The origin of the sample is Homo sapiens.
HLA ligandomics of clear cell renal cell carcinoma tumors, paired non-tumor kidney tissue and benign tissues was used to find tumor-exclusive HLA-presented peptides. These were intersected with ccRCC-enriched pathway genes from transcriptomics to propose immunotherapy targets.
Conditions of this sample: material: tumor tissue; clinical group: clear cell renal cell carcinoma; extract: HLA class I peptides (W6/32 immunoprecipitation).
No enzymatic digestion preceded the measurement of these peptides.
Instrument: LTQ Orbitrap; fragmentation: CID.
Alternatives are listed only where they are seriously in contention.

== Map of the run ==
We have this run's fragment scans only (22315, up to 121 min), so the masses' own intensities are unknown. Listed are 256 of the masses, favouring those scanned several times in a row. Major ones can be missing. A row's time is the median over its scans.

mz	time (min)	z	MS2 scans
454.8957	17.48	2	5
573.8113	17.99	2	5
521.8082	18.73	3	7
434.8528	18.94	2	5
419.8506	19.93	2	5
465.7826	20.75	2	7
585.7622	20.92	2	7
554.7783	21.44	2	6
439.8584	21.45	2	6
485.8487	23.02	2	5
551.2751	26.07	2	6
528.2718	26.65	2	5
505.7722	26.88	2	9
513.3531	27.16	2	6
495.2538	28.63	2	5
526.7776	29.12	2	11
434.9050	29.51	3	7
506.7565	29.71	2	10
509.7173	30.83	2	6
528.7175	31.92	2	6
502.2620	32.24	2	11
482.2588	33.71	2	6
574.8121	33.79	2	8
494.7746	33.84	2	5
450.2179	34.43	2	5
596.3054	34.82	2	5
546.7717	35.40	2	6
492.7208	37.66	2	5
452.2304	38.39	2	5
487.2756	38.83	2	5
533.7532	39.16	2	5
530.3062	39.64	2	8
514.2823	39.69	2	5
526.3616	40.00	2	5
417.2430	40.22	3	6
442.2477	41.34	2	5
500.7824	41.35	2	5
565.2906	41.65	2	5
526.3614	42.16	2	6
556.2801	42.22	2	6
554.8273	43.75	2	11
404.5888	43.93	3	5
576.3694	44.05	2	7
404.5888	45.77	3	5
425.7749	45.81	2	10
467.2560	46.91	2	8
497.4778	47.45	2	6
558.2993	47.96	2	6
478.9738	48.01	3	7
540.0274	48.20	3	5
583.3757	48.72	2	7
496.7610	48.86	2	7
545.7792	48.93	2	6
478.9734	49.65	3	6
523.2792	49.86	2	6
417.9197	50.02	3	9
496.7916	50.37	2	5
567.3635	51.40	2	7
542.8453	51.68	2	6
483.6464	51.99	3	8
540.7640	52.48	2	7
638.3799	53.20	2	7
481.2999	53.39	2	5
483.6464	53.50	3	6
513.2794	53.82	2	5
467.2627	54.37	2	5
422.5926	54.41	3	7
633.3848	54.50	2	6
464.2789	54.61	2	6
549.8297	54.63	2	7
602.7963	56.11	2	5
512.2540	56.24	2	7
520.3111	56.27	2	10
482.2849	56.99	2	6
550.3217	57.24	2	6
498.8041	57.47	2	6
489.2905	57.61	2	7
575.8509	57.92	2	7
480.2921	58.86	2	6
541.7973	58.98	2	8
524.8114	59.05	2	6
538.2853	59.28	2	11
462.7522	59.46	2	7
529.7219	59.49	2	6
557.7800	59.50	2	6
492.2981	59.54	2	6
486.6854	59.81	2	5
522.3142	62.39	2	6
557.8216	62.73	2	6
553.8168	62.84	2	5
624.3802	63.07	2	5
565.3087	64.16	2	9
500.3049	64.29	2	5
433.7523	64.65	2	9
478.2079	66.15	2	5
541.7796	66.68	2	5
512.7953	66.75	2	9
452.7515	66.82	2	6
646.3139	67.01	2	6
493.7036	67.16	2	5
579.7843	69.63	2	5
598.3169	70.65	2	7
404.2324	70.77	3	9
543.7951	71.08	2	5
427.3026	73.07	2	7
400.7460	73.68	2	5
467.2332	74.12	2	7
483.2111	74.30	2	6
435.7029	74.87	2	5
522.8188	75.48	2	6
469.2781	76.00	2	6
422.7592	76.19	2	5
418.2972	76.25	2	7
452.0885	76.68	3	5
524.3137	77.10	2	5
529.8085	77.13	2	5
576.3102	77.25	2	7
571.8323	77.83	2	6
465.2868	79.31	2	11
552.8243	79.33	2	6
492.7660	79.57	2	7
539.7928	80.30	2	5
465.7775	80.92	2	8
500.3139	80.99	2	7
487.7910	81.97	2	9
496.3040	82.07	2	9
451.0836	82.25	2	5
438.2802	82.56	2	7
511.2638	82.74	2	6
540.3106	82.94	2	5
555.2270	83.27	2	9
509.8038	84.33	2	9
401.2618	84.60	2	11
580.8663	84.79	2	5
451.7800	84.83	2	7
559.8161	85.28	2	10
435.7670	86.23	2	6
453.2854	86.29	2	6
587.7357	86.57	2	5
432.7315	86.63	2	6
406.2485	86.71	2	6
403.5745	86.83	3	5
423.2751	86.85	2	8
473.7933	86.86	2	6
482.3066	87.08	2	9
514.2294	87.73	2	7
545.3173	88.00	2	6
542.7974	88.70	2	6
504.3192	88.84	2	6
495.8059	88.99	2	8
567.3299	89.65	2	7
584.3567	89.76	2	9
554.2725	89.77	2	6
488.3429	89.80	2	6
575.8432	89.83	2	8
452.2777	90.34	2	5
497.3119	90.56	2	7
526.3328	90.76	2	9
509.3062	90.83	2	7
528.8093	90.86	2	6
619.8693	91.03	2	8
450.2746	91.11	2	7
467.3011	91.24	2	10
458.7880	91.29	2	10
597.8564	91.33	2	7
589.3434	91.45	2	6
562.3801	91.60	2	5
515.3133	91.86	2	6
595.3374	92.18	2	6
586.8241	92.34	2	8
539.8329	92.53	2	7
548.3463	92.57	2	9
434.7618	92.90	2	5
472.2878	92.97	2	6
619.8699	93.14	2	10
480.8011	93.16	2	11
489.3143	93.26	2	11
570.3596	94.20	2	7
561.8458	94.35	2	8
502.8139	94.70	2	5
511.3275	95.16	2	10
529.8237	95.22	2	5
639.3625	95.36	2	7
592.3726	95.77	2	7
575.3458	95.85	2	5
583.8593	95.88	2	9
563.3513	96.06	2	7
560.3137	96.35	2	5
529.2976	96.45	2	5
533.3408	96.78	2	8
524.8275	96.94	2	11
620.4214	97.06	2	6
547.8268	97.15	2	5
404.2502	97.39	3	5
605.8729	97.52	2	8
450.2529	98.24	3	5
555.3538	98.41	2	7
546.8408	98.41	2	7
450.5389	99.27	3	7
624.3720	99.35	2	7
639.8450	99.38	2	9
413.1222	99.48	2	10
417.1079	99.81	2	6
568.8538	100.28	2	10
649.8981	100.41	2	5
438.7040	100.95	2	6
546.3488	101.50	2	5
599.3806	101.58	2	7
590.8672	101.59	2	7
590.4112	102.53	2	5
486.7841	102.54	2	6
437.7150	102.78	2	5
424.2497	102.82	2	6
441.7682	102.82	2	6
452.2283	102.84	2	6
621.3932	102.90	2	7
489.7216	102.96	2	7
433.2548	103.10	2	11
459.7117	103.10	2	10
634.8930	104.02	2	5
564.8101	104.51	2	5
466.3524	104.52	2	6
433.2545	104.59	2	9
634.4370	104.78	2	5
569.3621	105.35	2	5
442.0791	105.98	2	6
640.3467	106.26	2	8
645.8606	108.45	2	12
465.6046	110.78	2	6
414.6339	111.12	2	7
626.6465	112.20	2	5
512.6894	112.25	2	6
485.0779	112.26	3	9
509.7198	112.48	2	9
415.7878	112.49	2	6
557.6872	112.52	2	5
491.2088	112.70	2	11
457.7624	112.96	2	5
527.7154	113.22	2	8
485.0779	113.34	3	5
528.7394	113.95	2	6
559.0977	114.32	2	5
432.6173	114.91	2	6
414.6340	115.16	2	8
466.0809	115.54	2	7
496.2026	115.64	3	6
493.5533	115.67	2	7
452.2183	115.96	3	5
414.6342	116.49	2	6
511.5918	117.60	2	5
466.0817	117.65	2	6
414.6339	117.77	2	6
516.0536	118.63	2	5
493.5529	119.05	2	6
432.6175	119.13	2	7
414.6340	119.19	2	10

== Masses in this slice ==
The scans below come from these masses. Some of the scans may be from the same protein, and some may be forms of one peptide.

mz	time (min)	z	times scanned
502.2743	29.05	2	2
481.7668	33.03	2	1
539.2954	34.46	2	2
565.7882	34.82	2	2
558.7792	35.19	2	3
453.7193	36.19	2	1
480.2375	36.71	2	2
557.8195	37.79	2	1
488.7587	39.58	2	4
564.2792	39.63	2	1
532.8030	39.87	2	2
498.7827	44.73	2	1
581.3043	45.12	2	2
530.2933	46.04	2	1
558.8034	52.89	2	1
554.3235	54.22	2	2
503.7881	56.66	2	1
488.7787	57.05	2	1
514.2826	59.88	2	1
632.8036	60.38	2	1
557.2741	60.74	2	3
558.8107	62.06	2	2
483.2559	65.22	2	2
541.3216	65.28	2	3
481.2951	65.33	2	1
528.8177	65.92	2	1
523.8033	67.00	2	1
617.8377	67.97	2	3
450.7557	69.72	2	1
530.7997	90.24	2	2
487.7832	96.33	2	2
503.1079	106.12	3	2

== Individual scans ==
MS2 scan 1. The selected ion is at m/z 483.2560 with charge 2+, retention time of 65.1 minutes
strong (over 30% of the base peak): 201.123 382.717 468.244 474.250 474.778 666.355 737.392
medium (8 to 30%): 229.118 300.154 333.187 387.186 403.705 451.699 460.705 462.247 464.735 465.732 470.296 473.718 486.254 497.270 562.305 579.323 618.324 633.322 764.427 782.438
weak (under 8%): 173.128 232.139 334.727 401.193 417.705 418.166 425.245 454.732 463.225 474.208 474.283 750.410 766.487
Ranked matches:
1) DIASVFTGR | 99%
Source protein: Semaphorin-6A (SEMA6A, Q9H2E6)
Ion assignments:
- 201.123: a2+
- 229.118: b2+
- 232.139: y2+
- 300.154: b3+
- 333.187: y3+
- 387.186: b4+
- 462.247: y4-H2O+
- 463.225: y4-NH3+
- 468.244: b5-H2O+
- 474.250: precursor-H2O++
- 486.254: b5+
- 579.323: y5+
- 633.322: b6+
- 666.355: y6+
- 737.392: y7+

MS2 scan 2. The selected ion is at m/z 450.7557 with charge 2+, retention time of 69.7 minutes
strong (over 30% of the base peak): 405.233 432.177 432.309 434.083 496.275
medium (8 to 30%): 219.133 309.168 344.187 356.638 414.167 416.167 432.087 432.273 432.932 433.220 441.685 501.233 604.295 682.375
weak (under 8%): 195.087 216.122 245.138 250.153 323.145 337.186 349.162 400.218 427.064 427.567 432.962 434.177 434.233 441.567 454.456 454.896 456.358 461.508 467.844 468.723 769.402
Ranked matches:
1) IEPGVSVSL | 85%
Source protein: Leucine--tRNA ligase, cytoplasmic (LARS1, Q9P2J5)
Ion assignments:
- 219.133: y2+
- 405.233: y4+
- 496.275: b5+
- 682.375: b7+
- 769.402: b8+

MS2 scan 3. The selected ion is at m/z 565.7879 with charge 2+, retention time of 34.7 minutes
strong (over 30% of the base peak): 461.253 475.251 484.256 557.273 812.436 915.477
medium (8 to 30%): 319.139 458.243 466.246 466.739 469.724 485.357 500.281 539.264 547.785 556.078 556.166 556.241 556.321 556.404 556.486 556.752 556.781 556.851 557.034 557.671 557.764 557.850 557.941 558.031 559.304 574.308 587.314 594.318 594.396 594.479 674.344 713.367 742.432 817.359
Ranked matches:
1) SQNNLRVHY | 99%
Source protein: Ran-binding protein 9 (RANBP9, Q96S59)
Ion assignments:
- 319.139: y2+
- 458.243: y7++
- 466.246: b8-H2O++
- 466.739: b8-NH3++
- 475.251: b8++
- 556.781: precursor-H2O++
- 574.308: y4+
- 713.367: b6+
- 812.436: b7+
- 915.477: y7+

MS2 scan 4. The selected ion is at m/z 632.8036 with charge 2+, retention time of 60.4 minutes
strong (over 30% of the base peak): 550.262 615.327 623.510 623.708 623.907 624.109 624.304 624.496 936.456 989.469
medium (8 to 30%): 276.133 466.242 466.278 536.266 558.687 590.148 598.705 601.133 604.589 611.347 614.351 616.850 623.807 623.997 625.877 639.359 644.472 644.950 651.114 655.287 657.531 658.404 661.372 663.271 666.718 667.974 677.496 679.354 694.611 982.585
Ranked matches:
1) FQKFQQEYF | 98%
Source protein: Active regulator of SIRT1 (RPS19BP1, Q86WX3)
Ion assignments:
- 276.133: b2+
- 550.262: b8++
- 679.354: b5+
- 936.456: b7+
- 989.469: y7+

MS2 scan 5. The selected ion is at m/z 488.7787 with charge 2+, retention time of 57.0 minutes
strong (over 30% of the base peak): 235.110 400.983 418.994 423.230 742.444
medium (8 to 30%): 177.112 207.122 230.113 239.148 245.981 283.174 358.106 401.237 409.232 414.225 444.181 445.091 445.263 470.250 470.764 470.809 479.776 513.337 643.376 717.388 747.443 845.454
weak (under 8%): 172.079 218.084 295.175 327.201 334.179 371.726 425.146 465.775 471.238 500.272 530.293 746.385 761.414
Ranked matches:
1) TQKATLVCL | 99%
Source protein: M1-specific T cell receptor beta chain (TRB, P0DSE2) (or a close relative)
Ion assignments:
- 230.113: b2+
- 235.110: y2+
- 334.179: y3+
- 371.726: b7++
- 414.225: b8-H2O++
- 423.230: b8++
- 479.776: precursor-H2O++
- 530.293: b5+
- 643.376: b6+
- 742.444: b7+
- 747.443: y7+
- 845.454: b8+

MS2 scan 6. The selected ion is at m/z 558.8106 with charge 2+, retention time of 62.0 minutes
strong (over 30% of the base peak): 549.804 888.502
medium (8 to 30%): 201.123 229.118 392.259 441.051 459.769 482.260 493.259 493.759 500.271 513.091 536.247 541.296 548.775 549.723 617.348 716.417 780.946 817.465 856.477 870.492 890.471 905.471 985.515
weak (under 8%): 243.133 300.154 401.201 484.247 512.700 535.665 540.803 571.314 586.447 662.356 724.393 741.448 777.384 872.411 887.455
Ranked matches:
1) VEATVKLDEL | 99%
Source protein: SH3 domain-binding protein 5 (SH3BP5, O60239)
Ion assignments:
- 201.123: a2+
- 229.118: b2+
- 243.133: y2-H2O+
- 300.154: b3+
- 401.201: b4+
- 482.260: b5-H2O+
- 493.259: b9++
- 493.759: b9++ isotope
- 500.271: b5+
- 549.804: precursor-H2O++
- 617.348: y5+
- 716.417: y6+
- 741.448: b7+
- 817.465: y7+
- 856.477: b8+
- 870.492: y8-H2O+
- 888.502: y8+
- 985.515: b9+

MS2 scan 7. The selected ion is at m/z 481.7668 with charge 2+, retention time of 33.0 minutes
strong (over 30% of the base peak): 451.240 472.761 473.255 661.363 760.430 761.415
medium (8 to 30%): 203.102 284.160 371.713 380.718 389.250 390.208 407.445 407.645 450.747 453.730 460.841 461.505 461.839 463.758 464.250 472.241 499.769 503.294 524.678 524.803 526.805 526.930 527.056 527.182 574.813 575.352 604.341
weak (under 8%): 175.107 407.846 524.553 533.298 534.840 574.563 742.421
Ranked matches:
1) TTVGTLSQR | 99%
Source protein: 26S proteasome non-ATPase regulatory subunit 7 (PSMD7, P51665)
Ion assignments:
- 175.107: a2+
- 203.102: b2+
- 284.160: b3-H2O+
- 371.713: y7-H2O++
- 380.718: y7++
- 390.208: y3+
- 472.761: precursor-H2O++
- 473.255: precursor-NH3++
- 503.294: y4+
- 604.341: y5+
- 661.363: y6+
- 742.421: y7-H2O+
- 760.430: y7+

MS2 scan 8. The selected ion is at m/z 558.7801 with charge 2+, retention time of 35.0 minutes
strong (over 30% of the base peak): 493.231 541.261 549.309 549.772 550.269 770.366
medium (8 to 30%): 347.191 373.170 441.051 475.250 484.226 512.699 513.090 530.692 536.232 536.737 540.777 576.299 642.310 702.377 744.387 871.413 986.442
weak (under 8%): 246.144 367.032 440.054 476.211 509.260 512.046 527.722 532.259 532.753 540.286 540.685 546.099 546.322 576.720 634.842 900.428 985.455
Ranked matches:
1) KEDPATQTNL | 99%
Source protein: Putative divalent cation/proton antiporter TMEM165 (TMEM165, Q9HC07)
Ion assignments:
- 246.144: y2+
- 347.191: y3+
- 373.170: b3+
- 475.250: y4+
- 484.226: b9-H2O++
- 493.231: b9++
- 541.261: b5+
- 549.772: precursor-H2O++
- 550.269: precursor-NH3++
- 576.299: y5+
- 642.310: b6+
- 744.387: y7+
- 770.366: b7+
- 871.413: b8+
- 985.455: b9+

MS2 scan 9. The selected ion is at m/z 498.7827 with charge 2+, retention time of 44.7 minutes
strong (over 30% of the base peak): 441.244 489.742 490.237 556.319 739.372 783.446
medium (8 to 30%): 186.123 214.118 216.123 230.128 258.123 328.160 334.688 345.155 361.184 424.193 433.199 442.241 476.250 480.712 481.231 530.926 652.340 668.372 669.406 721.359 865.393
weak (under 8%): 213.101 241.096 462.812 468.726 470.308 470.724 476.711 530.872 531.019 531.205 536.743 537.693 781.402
Ranked matches:
1) NVNLPQGVR | 90%
Source protein: Serine/threonine-protein kinase DCLK1 (DCLK1, O15075) (or a close relative)
Ion assignments:
- 186.123: a2+
- 214.118: b2+
- 328.160: b3+
- 441.244: b4+
- 442.241: y4-NH3+
- 556.319: y5+
- 669.406: y6+
- 783.446: y7+
Looks chimeric with: WASPQHSAL (2+), giving b2+ 258.123, b3+ 345.155, y6+ 652.340, y7+ 739.372, b8+ 865.393

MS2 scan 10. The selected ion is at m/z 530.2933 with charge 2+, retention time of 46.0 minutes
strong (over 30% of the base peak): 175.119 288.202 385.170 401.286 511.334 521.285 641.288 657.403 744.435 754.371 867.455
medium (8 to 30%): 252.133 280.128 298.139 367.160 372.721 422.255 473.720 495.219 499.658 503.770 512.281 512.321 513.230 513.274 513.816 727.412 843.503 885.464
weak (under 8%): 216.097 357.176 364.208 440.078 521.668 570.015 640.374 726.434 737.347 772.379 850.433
Ranked matches:
1) ESVSQQILR | 99%
Source protein: Active regulator of SIRT1 (RPS19BP1, Q86WX3)
Ion assignments:
- 175.119: y1+
- 216.097: int. SQ
- 288.202: y2+
- 298.139: b3-H2O+
- 364.208: y6-NH3++
- 372.721: y6++
- 385.170: b4-H2O+
- 401.286: y3+
- 422.255: y7++
- 511.334: y4-H2O+
- 512.321: y4-NH3+
- 513.230: b5-H2O+
- 521.285: precursor-H2O++
- 640.374: y5-NH3+
- 641.288: b6-H2O+
- 657.403: y5+
- 727.412: y6-NH3+
- 744.435: y6+
- 754.371: b7-H2O+
- 772.379: b7+
- 843.503: y7+
- 867.455: b8-H2O+
- 885.464: b8+

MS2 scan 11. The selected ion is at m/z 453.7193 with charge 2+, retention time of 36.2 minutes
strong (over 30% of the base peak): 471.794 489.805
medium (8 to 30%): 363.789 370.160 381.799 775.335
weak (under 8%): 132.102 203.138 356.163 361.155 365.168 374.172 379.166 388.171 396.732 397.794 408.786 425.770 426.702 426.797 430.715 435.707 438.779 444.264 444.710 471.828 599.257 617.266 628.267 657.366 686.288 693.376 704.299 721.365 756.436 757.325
Ranked matches:
1) FGHSSTSAL | 90%
Source protein: E3 ubiquitin-protein ligase HUWE1 (HUWE1, Q7Z6Z7)
Ion assignments:
- 132.102: y1+
- 203.138: y2+
- 379.166: b8-H2O++
- 388.171: b8++
- 444.710: precursor-H2O++
- 599.257: b6-H2O+
- 617.266: b6+
- 686.288: b7-H2O+
- 704.299: b7+
- 757.325: b8-H2O+
- 775.335: b8+

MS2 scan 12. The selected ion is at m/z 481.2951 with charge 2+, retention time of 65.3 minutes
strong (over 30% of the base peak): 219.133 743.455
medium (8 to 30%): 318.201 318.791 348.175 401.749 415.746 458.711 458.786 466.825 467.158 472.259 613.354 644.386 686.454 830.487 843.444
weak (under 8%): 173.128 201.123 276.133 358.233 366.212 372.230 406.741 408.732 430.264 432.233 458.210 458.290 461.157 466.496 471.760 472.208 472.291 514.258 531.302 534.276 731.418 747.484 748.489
Ranked matches:
1) FQRVLVSL | 99%
Source protein: Annexin A4 (ANXA4, P09525)
Ion assignments:
- 201.123: y2-H2O+
- 219.133: y2+
- 276.133: b2+
- 318.201: y3+
- 372.230: b6++
- 406.741: b7-H2O++
- 415.746: b7++
- 432.233: b3+
- 472.291: precursor-H2O++
- 531.302: b4+
- 644.386: b5+
- 686.454: y6+
- 743.455: b6+
- 830.487: b7+

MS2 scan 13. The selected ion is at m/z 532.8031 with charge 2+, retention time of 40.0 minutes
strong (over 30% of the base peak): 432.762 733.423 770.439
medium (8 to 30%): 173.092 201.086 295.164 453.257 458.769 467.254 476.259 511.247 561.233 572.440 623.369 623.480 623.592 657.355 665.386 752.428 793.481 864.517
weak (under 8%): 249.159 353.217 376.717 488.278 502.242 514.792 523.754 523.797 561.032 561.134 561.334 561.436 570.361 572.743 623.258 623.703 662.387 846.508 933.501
Ranked matches:
1) AEAKEKIYL | 99%
Source protein: Leucine--tRNA ligase, cytoplasmic (LARS1, Q9P2J5)
Ion assignments:
- 173.092: a2+
- 201.086: b2+
- 295.164: y2+
- 376.717: b7-H2O++
- 432.762: y7++
- 467.254: b8++
- 488.278: y8-H2O++
- 511.247: b5-H2O+
- 523.797: precursor-H2O++
- 657.355: b6+
- 665.386: y5+
- 752.428: b7-H2O+
- 770.439: b7+
- 793.481: y6+
- 846.508: y7-H2O+
- 864.517: y7+
- 933.501: b8+

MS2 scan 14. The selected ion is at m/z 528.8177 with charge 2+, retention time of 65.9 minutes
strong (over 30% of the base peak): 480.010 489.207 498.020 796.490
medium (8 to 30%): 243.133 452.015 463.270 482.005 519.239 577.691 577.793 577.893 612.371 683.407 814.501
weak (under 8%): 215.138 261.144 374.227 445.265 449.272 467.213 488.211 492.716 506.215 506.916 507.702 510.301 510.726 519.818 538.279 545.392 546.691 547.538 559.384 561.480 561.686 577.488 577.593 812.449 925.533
Ranked matches:
1) LEKQLAIEL | 95%
2) KDVGIVALEI | 5%
Source protein: Serine/threonine-protein kinase N1 (PKN1, Q16512)
Ion assignments (top candidate):
- 215.138: a2+
- 243.133: b2+
- 261.144: y2+
- 374.227: y3+
- 445.265: y4+
- 463.270: b8++
- 612.371: b5+
- 683.407: b6+
- 796.490: b7+
- 814.501: y7+
- 925.533: b8+

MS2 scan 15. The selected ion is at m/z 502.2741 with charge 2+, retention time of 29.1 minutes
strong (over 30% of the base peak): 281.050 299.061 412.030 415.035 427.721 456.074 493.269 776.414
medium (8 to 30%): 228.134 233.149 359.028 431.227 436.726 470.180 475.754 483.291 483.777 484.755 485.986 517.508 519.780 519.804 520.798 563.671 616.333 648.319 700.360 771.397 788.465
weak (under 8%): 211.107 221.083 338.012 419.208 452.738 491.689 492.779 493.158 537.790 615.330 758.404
Ranked matches:
1) VQKESQATL | 99%
Source protein: Protein O-GlcNAcase (OGA, O60502)
Ion assignments:
- 211.107: b2-NH3+
- 228.134: b2+
- 233.149: y2+
- 427.721: b8-H2O++
- 436.726: b8++
- 452.738: y8++
- 493.269: precursor-H2O++
- 648.319: y6+
- 700.360: b6+
- 758.404: y7-H2O+
- 771.397: b7+
- 776.414: y7+

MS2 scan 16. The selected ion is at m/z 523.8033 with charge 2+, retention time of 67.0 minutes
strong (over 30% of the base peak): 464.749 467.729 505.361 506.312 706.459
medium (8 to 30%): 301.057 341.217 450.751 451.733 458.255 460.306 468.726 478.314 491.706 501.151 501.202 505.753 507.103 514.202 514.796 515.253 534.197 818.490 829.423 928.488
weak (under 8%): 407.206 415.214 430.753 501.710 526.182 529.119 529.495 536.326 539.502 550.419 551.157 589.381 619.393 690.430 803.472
Ranked matches:
1) VEQALFARL | 80%
2) GDALALFRAL | 20%
Source protein: Ubiquitin conjugation factor E4 A (UBE4A, Q14139), if the peptide is right
Ion assignments (top candidate):
- 458.255: b8++
- 506.312: y4+
- 514.796: precursor-H2O++
- 619.393: y5+
- 690.430: y6+
- 818.490: y7+

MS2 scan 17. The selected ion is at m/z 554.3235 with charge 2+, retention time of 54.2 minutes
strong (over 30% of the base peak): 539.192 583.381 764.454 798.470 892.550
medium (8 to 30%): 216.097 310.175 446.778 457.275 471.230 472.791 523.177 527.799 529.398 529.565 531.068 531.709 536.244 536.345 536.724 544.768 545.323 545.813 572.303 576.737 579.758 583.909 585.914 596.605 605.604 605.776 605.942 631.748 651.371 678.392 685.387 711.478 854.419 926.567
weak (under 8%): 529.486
Ranked matches:
1) SQKLDLLKY | 99%
Source protein: Serine/threonine-protein kinase N2 (PKN2, Q16513)
Ion assignments:
- 216.097: b2+
- 310.175: y2+
- 446.778: y7++
- 457.275: b4+
- 536.345: y4+
- 545.323: precursor-H2O++
- 545.813: precursor-NH3++
- 572.303: b5+
- 651.371: y5+
- 685.387: b6+
- 764.454: y6+
- 798.470: b7+
- 892.550: y7+
- 926.567: b8+

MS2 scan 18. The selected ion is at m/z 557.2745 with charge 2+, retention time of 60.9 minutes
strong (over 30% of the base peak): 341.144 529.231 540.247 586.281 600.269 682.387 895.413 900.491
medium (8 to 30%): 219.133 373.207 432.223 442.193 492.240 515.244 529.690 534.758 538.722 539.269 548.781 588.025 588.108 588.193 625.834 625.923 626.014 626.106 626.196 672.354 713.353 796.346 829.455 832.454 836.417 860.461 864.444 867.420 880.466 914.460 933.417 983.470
Ranked matches:
1) SEPQDPAAVSL | 90%
Source protein: Mitotic-spindle organizing protein 2A (MZT2A, Q6P582) (or a close relative)
Ion assignments:
- 219.133: y2+
- 442.193: b4+
- 672.354: y7+
- 796.346: b8+
- 867.420: a9+
- 895.413: b9+

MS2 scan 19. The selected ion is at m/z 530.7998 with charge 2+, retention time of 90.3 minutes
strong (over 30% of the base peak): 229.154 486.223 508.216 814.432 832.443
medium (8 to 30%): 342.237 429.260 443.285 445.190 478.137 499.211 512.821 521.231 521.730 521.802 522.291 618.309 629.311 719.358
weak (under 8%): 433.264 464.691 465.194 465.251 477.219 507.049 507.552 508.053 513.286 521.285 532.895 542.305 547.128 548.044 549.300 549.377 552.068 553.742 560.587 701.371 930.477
Ranked matches:
1) FIVEETLPL | 99%
Source protein: Zinc finger protein 460 (ZNF460, Q14592)
Ion assignments:
- 229.154: y2+
- 342.237: y3+
- 443.285: y4+
- 618.309: b5+
- 701.371: y6+
- 719.358: b6+
- 814.432: b7-H2O+
- 832.443: b7+

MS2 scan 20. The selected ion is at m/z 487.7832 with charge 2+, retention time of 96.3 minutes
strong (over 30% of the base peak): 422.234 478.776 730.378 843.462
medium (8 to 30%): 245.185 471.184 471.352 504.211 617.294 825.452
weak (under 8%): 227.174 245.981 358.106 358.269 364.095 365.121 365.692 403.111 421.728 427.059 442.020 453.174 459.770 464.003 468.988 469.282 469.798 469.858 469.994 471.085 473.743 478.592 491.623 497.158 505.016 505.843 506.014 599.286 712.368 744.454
Ranked matches:
1) MVDGTLLLL | 60%
2) M[Oxidation]AGDIILLL | 20%
3) M[Oxidation]DGAILLIL | 10%
4) GTMVDLILI | 5%
Source protein: HLA class I histocompatibility antigen, alpha chain E (HLA-E, P13747), if the peptide is right
Ion assignments (top candidate):
- 227.174: y2-H2O+
- 245.185: y2+
- 358.269: y3+
- 471.352: y4+
- 478.776: precursor-H2O++
- 504.211: b5+
- 599.286: b6-H2O+
- 617.294: b6+
- 712.368: b7-H2O+
- 730.378: b7+
- 744.454: y7+
- 825.452: b8-H2O+
- 843.462: b8+

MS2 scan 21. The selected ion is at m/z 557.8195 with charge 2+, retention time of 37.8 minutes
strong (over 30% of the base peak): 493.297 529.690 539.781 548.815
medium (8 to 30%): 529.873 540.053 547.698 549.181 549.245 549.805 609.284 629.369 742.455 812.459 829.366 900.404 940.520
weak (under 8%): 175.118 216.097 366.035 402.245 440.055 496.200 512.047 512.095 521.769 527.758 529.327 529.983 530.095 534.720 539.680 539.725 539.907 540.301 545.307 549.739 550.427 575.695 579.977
Ranked matches:
1) ESRLNLVQR | 99%
Source protein: L-lactate dehydrogenase B chain (LDHB, P07195) (or a close relative)
Ion assignments:
- 175.118: y1+
- 402.245: y3+
- 493.297: y8++
- 548.815: precursor-H2O++
- 629.369: y5+
- 742.455: y6+
- 812.459: b7+
- 940.520: b8+

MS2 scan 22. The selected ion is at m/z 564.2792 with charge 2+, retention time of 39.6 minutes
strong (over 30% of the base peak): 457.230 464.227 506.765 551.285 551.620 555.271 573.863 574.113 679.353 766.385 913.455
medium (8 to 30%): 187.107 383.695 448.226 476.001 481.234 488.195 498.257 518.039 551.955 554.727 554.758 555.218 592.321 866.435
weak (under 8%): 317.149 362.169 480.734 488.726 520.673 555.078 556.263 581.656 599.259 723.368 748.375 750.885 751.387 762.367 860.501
Ranked matches:
1) DVFSSKGMTR | 99%
Source protein: Ras association domain-containing protein 6 (RASSF6, Q6ZTQ3)
Ion assignments:
- 187.107: a2+
- 362.169: b3+
- 383.695: y7++
- 448.226: y8-H2O++
- 457.230: y8++
- 464.227: y4+
- 506.765: y9++
- 555.271: precursor-H2O++
- 592.321: y5+
- 679.353: y6+
- 748.375: y7-H2O+
- 766.385: y7+
- 913.455: y8+

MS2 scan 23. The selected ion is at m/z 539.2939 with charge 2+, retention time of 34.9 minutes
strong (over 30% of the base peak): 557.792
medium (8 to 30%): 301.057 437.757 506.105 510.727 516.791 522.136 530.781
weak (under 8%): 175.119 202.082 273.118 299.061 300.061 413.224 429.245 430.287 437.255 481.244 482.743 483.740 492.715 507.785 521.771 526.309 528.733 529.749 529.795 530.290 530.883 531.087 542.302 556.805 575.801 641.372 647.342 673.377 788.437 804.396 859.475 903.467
Ranked matches:
1) NSAFVERVR | 99%
Source protein: Heat shock protein HSP 90-beta (HSP90AB1, P08238) (or a close relative)
Ion assignments:
- 175.119: y1+
- 202.082: b2+
- 273.118: b3+
- 430.287: y3+
- 530.290: precursor-H2O++
- 530.781: precursor-NH3++
- 542.302: y4-NH3+
- 641.372: y5-NH3+
- 788.437: y6-NH3+
- 804.396: b7+
- 859.475: y7-NH3+
- 903.467: b8+

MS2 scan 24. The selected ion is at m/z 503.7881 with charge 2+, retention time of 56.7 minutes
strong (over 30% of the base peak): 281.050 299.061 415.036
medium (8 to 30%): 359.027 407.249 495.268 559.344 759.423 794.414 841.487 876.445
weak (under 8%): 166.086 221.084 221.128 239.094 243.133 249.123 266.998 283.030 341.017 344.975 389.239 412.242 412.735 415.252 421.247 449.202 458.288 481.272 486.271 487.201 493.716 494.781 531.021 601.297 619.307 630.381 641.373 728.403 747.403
Ranked matches:
1) VLSRANSLF | 98%
Source protein: Signal peptidase complex subunit 3 (SPCS3, P61009)
Ion assignments:
- 166.086: y1+
- 412.242: b8-H2O++
- 412.735: b8-NH3++
- 421.247: b8++
- 494.781: precursor-H2O++
- 495.268: precursor-NH3++
- 641.373: b6+
- 728.403: b7+
- 794.414: y7+
- 841.487: b8+
Looks chimeric with: FTEAGLKEL (2+), giving b2+ 249.123, y3+ 389.239, b4+ 449.202, y5+ 559.344, b6+ 619.307, y6+ 630.381, b7+ 747.403, y7+ 759.423, b8+ 876.445

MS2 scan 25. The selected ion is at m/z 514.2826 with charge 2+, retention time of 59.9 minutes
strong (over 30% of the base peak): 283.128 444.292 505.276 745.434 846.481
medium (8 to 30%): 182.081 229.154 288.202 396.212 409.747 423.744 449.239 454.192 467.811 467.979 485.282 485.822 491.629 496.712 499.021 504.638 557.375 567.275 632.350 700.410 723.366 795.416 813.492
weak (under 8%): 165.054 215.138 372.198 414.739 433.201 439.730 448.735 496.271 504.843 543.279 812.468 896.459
Ranked matches:
1) SQRIFITY | 99%
Source protein: DENN domain-containing protein 4C (DENND4C, Q5VZ89)
Ion assignments:
- 182.081: y1+
- 215.138: int. IT
- 283.128: y2+
- 372.198: b3+
- 396.212: y3+
- 414.739: b7-H2O++
- 423.744: b7++
- 485.282: b4+
- 505.276: precursor-H2O++
- 543.279: y4+
- 632.350: b5+
- 745.434: b6+
- 812.468: y6+
- 846.481: b7+

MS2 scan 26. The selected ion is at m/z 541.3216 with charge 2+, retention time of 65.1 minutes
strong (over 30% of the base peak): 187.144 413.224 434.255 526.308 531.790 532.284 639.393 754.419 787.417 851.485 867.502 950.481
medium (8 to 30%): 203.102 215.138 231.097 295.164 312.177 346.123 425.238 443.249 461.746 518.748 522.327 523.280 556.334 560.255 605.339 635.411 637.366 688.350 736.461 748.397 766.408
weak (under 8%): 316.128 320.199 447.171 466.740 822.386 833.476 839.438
Ranked matches:
1) TIIDIITHR | 99%
Source protein: Annexin A6 (ANXA6, P08133)
Ion assignments:
- 187.144: a2+
- 215.138: b2+
- 312.177: y2+
- 320.199: y5++
- 413.224: y3+
- 425.238: b4-H2O+
- 434.255: y7++
- 443.249: b4+
- 526.308: y4+
- 556.334: b5+
- 639.393: y5+
- 754.419: y6+
- 867.502: y7+
Looks chimeric with: TEDTLKVYL (2+), giving b2+ 231.097, y2+ 295.164, b3+ 346.123, b4+ 447.171, y4+ 522.327, b5+ 560.255, y5+ 635.411, b6+ 688.350, y6+ 736.461, b7+ 787.417, y7+ 851.485, b8+ 950.481

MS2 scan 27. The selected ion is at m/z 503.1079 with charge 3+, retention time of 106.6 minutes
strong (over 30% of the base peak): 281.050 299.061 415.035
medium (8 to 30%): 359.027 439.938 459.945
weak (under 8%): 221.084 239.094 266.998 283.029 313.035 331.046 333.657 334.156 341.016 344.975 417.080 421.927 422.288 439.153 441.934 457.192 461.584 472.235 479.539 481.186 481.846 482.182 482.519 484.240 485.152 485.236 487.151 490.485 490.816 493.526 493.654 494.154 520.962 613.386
Ranked matches: none found

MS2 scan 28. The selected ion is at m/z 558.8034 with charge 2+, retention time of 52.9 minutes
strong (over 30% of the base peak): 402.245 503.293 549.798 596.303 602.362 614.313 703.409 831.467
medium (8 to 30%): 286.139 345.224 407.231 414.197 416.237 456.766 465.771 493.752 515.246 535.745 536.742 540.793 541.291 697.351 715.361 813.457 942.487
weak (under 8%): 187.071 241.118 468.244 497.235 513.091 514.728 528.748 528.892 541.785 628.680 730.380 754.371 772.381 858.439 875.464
Ranked matches:
1) DAVQTVTGGLR | 99%
Source protein: EH domain-containing protein 4 (EHD4, Q9H223)
Ion assignments:
- 187.071: b2+
- 286.139: b3+
- 345.224: y3+
- 402.245: y4+
- 407.231: y8-H2O++
- 414.197: b4+
- 416.237: y8++
- 456.766: y9-H2O++
- 465.771: y9++
- 497.235: b5-H2O+
- 503.293: y5+
- 515.246: b5+
- 549.798: precursor-H2O++
- 596.303: b6-H2O+
- 602.362: y6+
- 614.313: b6+
- 697.351: b7-H2O+
- 703.409: y7+
- 715.361: b7+
- 754.371: b8-H2O+
- 772.381: b8+
- 813.457: y8-H2O+
- 831.467: y8+
- 942.487: b10+

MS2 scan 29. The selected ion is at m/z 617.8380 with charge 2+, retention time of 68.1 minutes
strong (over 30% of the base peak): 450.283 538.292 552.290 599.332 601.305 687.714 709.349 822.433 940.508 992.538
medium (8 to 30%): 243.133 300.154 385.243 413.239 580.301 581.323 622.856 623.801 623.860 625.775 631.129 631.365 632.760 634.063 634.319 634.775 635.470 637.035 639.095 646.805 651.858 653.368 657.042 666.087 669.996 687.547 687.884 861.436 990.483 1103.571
Ranked matches:
1) IEGLIEREYL | 99%
Source protein: Cullin-3 (CUL3, Q13618)
Ion assignments:
- 243.133: b2+
- 300.154: b3+
- 385.243: a4+
- 413.239: b4+
- 552.290: b9++
- 709.349: y5+
- 822.433: y6+
- 940.508: b8+
- 992.538: y8+
- 1103.571: b9+

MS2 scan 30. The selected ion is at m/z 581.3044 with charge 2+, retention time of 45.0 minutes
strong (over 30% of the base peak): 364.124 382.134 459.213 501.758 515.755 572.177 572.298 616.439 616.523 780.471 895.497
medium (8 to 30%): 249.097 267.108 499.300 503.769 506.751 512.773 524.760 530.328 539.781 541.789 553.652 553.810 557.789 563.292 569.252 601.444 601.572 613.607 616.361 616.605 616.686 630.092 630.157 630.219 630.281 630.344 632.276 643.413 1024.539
Ranked matches:
1) HEDHLRELL | 99%
Source protein: Myosin regulatory light polypeptide 9 (MYL9, P24844)
Ion assignments:
- 249.097: b2-H2O+
- 267.108: b2+
- 364.124: b3-H2O+
- 382.134: b3+
- 459.213: b7++
- 503.769: y8-H2O++
- 506.751: b8-H2O++
- 512.773: y8++
- 515.755: b8++
- 530.328: y4+
- 572.298: precursor-H2O++
- 632.276: b5+
- 643.413: y5+
- 780.471: y6+
- 895.497: y7+
- 1024.539: y8+

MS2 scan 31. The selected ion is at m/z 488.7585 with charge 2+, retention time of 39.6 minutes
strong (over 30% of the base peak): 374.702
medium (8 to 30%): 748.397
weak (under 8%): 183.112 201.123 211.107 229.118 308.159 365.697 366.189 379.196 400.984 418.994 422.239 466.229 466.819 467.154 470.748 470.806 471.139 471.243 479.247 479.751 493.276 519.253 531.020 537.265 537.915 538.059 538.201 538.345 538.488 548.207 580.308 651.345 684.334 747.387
Ranked matches:
1) EVPASAFQK | 99%
Source protein: Caveolae-associated protein 3 (CAVIN3, Q969G5)
Ion assignments:
- 201.123: a2+
- 211.107: b2-H2O+
- 229.118: b2+
- 308.159: b3-H2O+
- 365.697: y7-H2O++
- 366.189: y7-NH3++
- 374.702: y7++
- 379.196: b4-H2O+
- 422.239: y3+
- 466.229: b5-H2O+
- 479.751: precursor-H2O++
- 493.276: y4+
- 537.265: b6-H2O+
- 580.308: y5+
- 651.345: y6+
- 684.334: b7-H2O+
- 748.397: y7+

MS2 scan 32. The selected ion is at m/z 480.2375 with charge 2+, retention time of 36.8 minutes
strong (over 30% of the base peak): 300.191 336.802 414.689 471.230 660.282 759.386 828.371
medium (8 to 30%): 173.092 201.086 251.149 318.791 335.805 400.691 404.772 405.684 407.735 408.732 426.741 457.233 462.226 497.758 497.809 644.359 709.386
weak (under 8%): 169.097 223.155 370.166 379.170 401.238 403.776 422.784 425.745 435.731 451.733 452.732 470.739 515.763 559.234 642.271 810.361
Ranked matches:
1) AEDKDTPAL | 99%
Source protein: E3 ubiquitin-protein ligase HUWE1 (HUWE1, Q7Z6Z7)
Ion assignments:
- 169.097: int. PA
- 173.092: a2+
- 201.086: b2+
- 300.191: y3+
- 370.166: b7-H2O++
- 379.170: b7++
- 401.238: y4+
- 405.684: b8-H2O++
- 414.689: b8++
- 471.230: precursor-H2O++
- 559.234: b5+
- 642.271: b6-H2O+
- 644.359: y6+
- 660.282: b6+
- 759.386: y7+
- 810.361: b8-H2O+
- 828.371: b8+

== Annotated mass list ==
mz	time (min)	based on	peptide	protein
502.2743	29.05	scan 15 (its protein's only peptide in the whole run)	VQKESQATL	OGA (rests on one peptide)
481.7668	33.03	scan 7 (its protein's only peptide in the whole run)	TTVGTLSQR	PSMD7 (rests on one peptide)
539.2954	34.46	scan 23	NSAFVERVR	HSP90AB1 (or a close relative)
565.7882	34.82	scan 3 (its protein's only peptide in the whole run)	SQNNLRVHY	RANBP9 (rests on one peptide)
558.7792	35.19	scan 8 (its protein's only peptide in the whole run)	KEDPATQTNL	TMEM165 (rests on one peptide)
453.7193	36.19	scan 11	FGHSSTSAL	HUWE1
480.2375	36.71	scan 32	AEDKDTPAL	HUWE1
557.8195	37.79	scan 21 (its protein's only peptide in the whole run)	ESRLNLVQR	LDHB (or a close relative) (rests on one peptide)
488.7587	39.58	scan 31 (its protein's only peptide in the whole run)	EVPASAFQK	CAVIN3 (rests on one peptide)
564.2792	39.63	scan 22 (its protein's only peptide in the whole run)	DVFSSKGMTR	RASSF6 (rests on one peptide)
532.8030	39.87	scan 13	AEAKEKIYL	LARS1
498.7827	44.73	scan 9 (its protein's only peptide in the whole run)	NVNLPQGVR	DCLK1 (or a close relative) (rests on one peptide)
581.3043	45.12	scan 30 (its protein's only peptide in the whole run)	HEDHLRELL	MYL9 (rests on one peptide)
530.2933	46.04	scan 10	ESVSQQILR	RPS19BP1
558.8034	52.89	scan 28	DAVQTVTGGLR	EHD4
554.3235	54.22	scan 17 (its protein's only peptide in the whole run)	SQKLDLLKY	PKN2 (rests on one peptide)
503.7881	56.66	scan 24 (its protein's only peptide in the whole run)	VLSRANSLF	SPCS3 (rests on one peptide)
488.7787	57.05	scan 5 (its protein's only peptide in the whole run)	TQKATLVCL	TRB (or a close relative) (rests on one peptide)
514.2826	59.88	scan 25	SQRIFITY	DENND4C
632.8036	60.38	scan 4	FQKFQQEYF	RPS19BP1
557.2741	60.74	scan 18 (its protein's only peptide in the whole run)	SEPQDPAAVSL	MZT2A (or a close relative) (rests on one peptide)
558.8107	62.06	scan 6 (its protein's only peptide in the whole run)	VEATVKLDEL	SH3BP5 (rests on one peptide)
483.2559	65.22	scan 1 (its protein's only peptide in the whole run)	DIASVFTGR	SEMA6A (rests on one peptide)
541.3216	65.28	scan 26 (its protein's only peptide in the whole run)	TIIDIITHR	ANXA6 (rests on one peptide)
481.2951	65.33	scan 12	FQRVLVSL	ANXA4
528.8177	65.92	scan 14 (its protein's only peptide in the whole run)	LEKQLAIEL	PKN1 (rests on one peptide)
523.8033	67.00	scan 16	VEQALFARL (uncertain)	UBE4A, if the peptide is right
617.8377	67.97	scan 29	IEGLIEREYL	CUL3
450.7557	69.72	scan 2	IEPGVSVSL	LARS1
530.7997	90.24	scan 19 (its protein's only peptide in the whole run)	FIVEETLPL	ZNF460 (rests on one peptide)
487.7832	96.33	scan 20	MVDGTLLLL (uncertain)	HLA-E, if the peptide is right
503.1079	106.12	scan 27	unknown	-

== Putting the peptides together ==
- Scans 2 and 13: 2 peptides of Leucine--tRNA ligase, cytoplasmic (LARS1, Q9P2J5). These scans cover residues 461-469 and 1063-1071 of its 1176 residues.
- Scans 4 and 10: 2 peptides of Active regulator of SIRT1 (RPS19BP1, Q86WX3). These scans cover residues 88-96 and 126-134 of its 136 residues.
- Scans 11 and 32: 2 peptides of E3 ubiquitin-protein ligase HUWE1 (HUWE1, Q7Z6Z7). These scans cover residues 2123-2131 and 3113-3121 of its 4374 residues.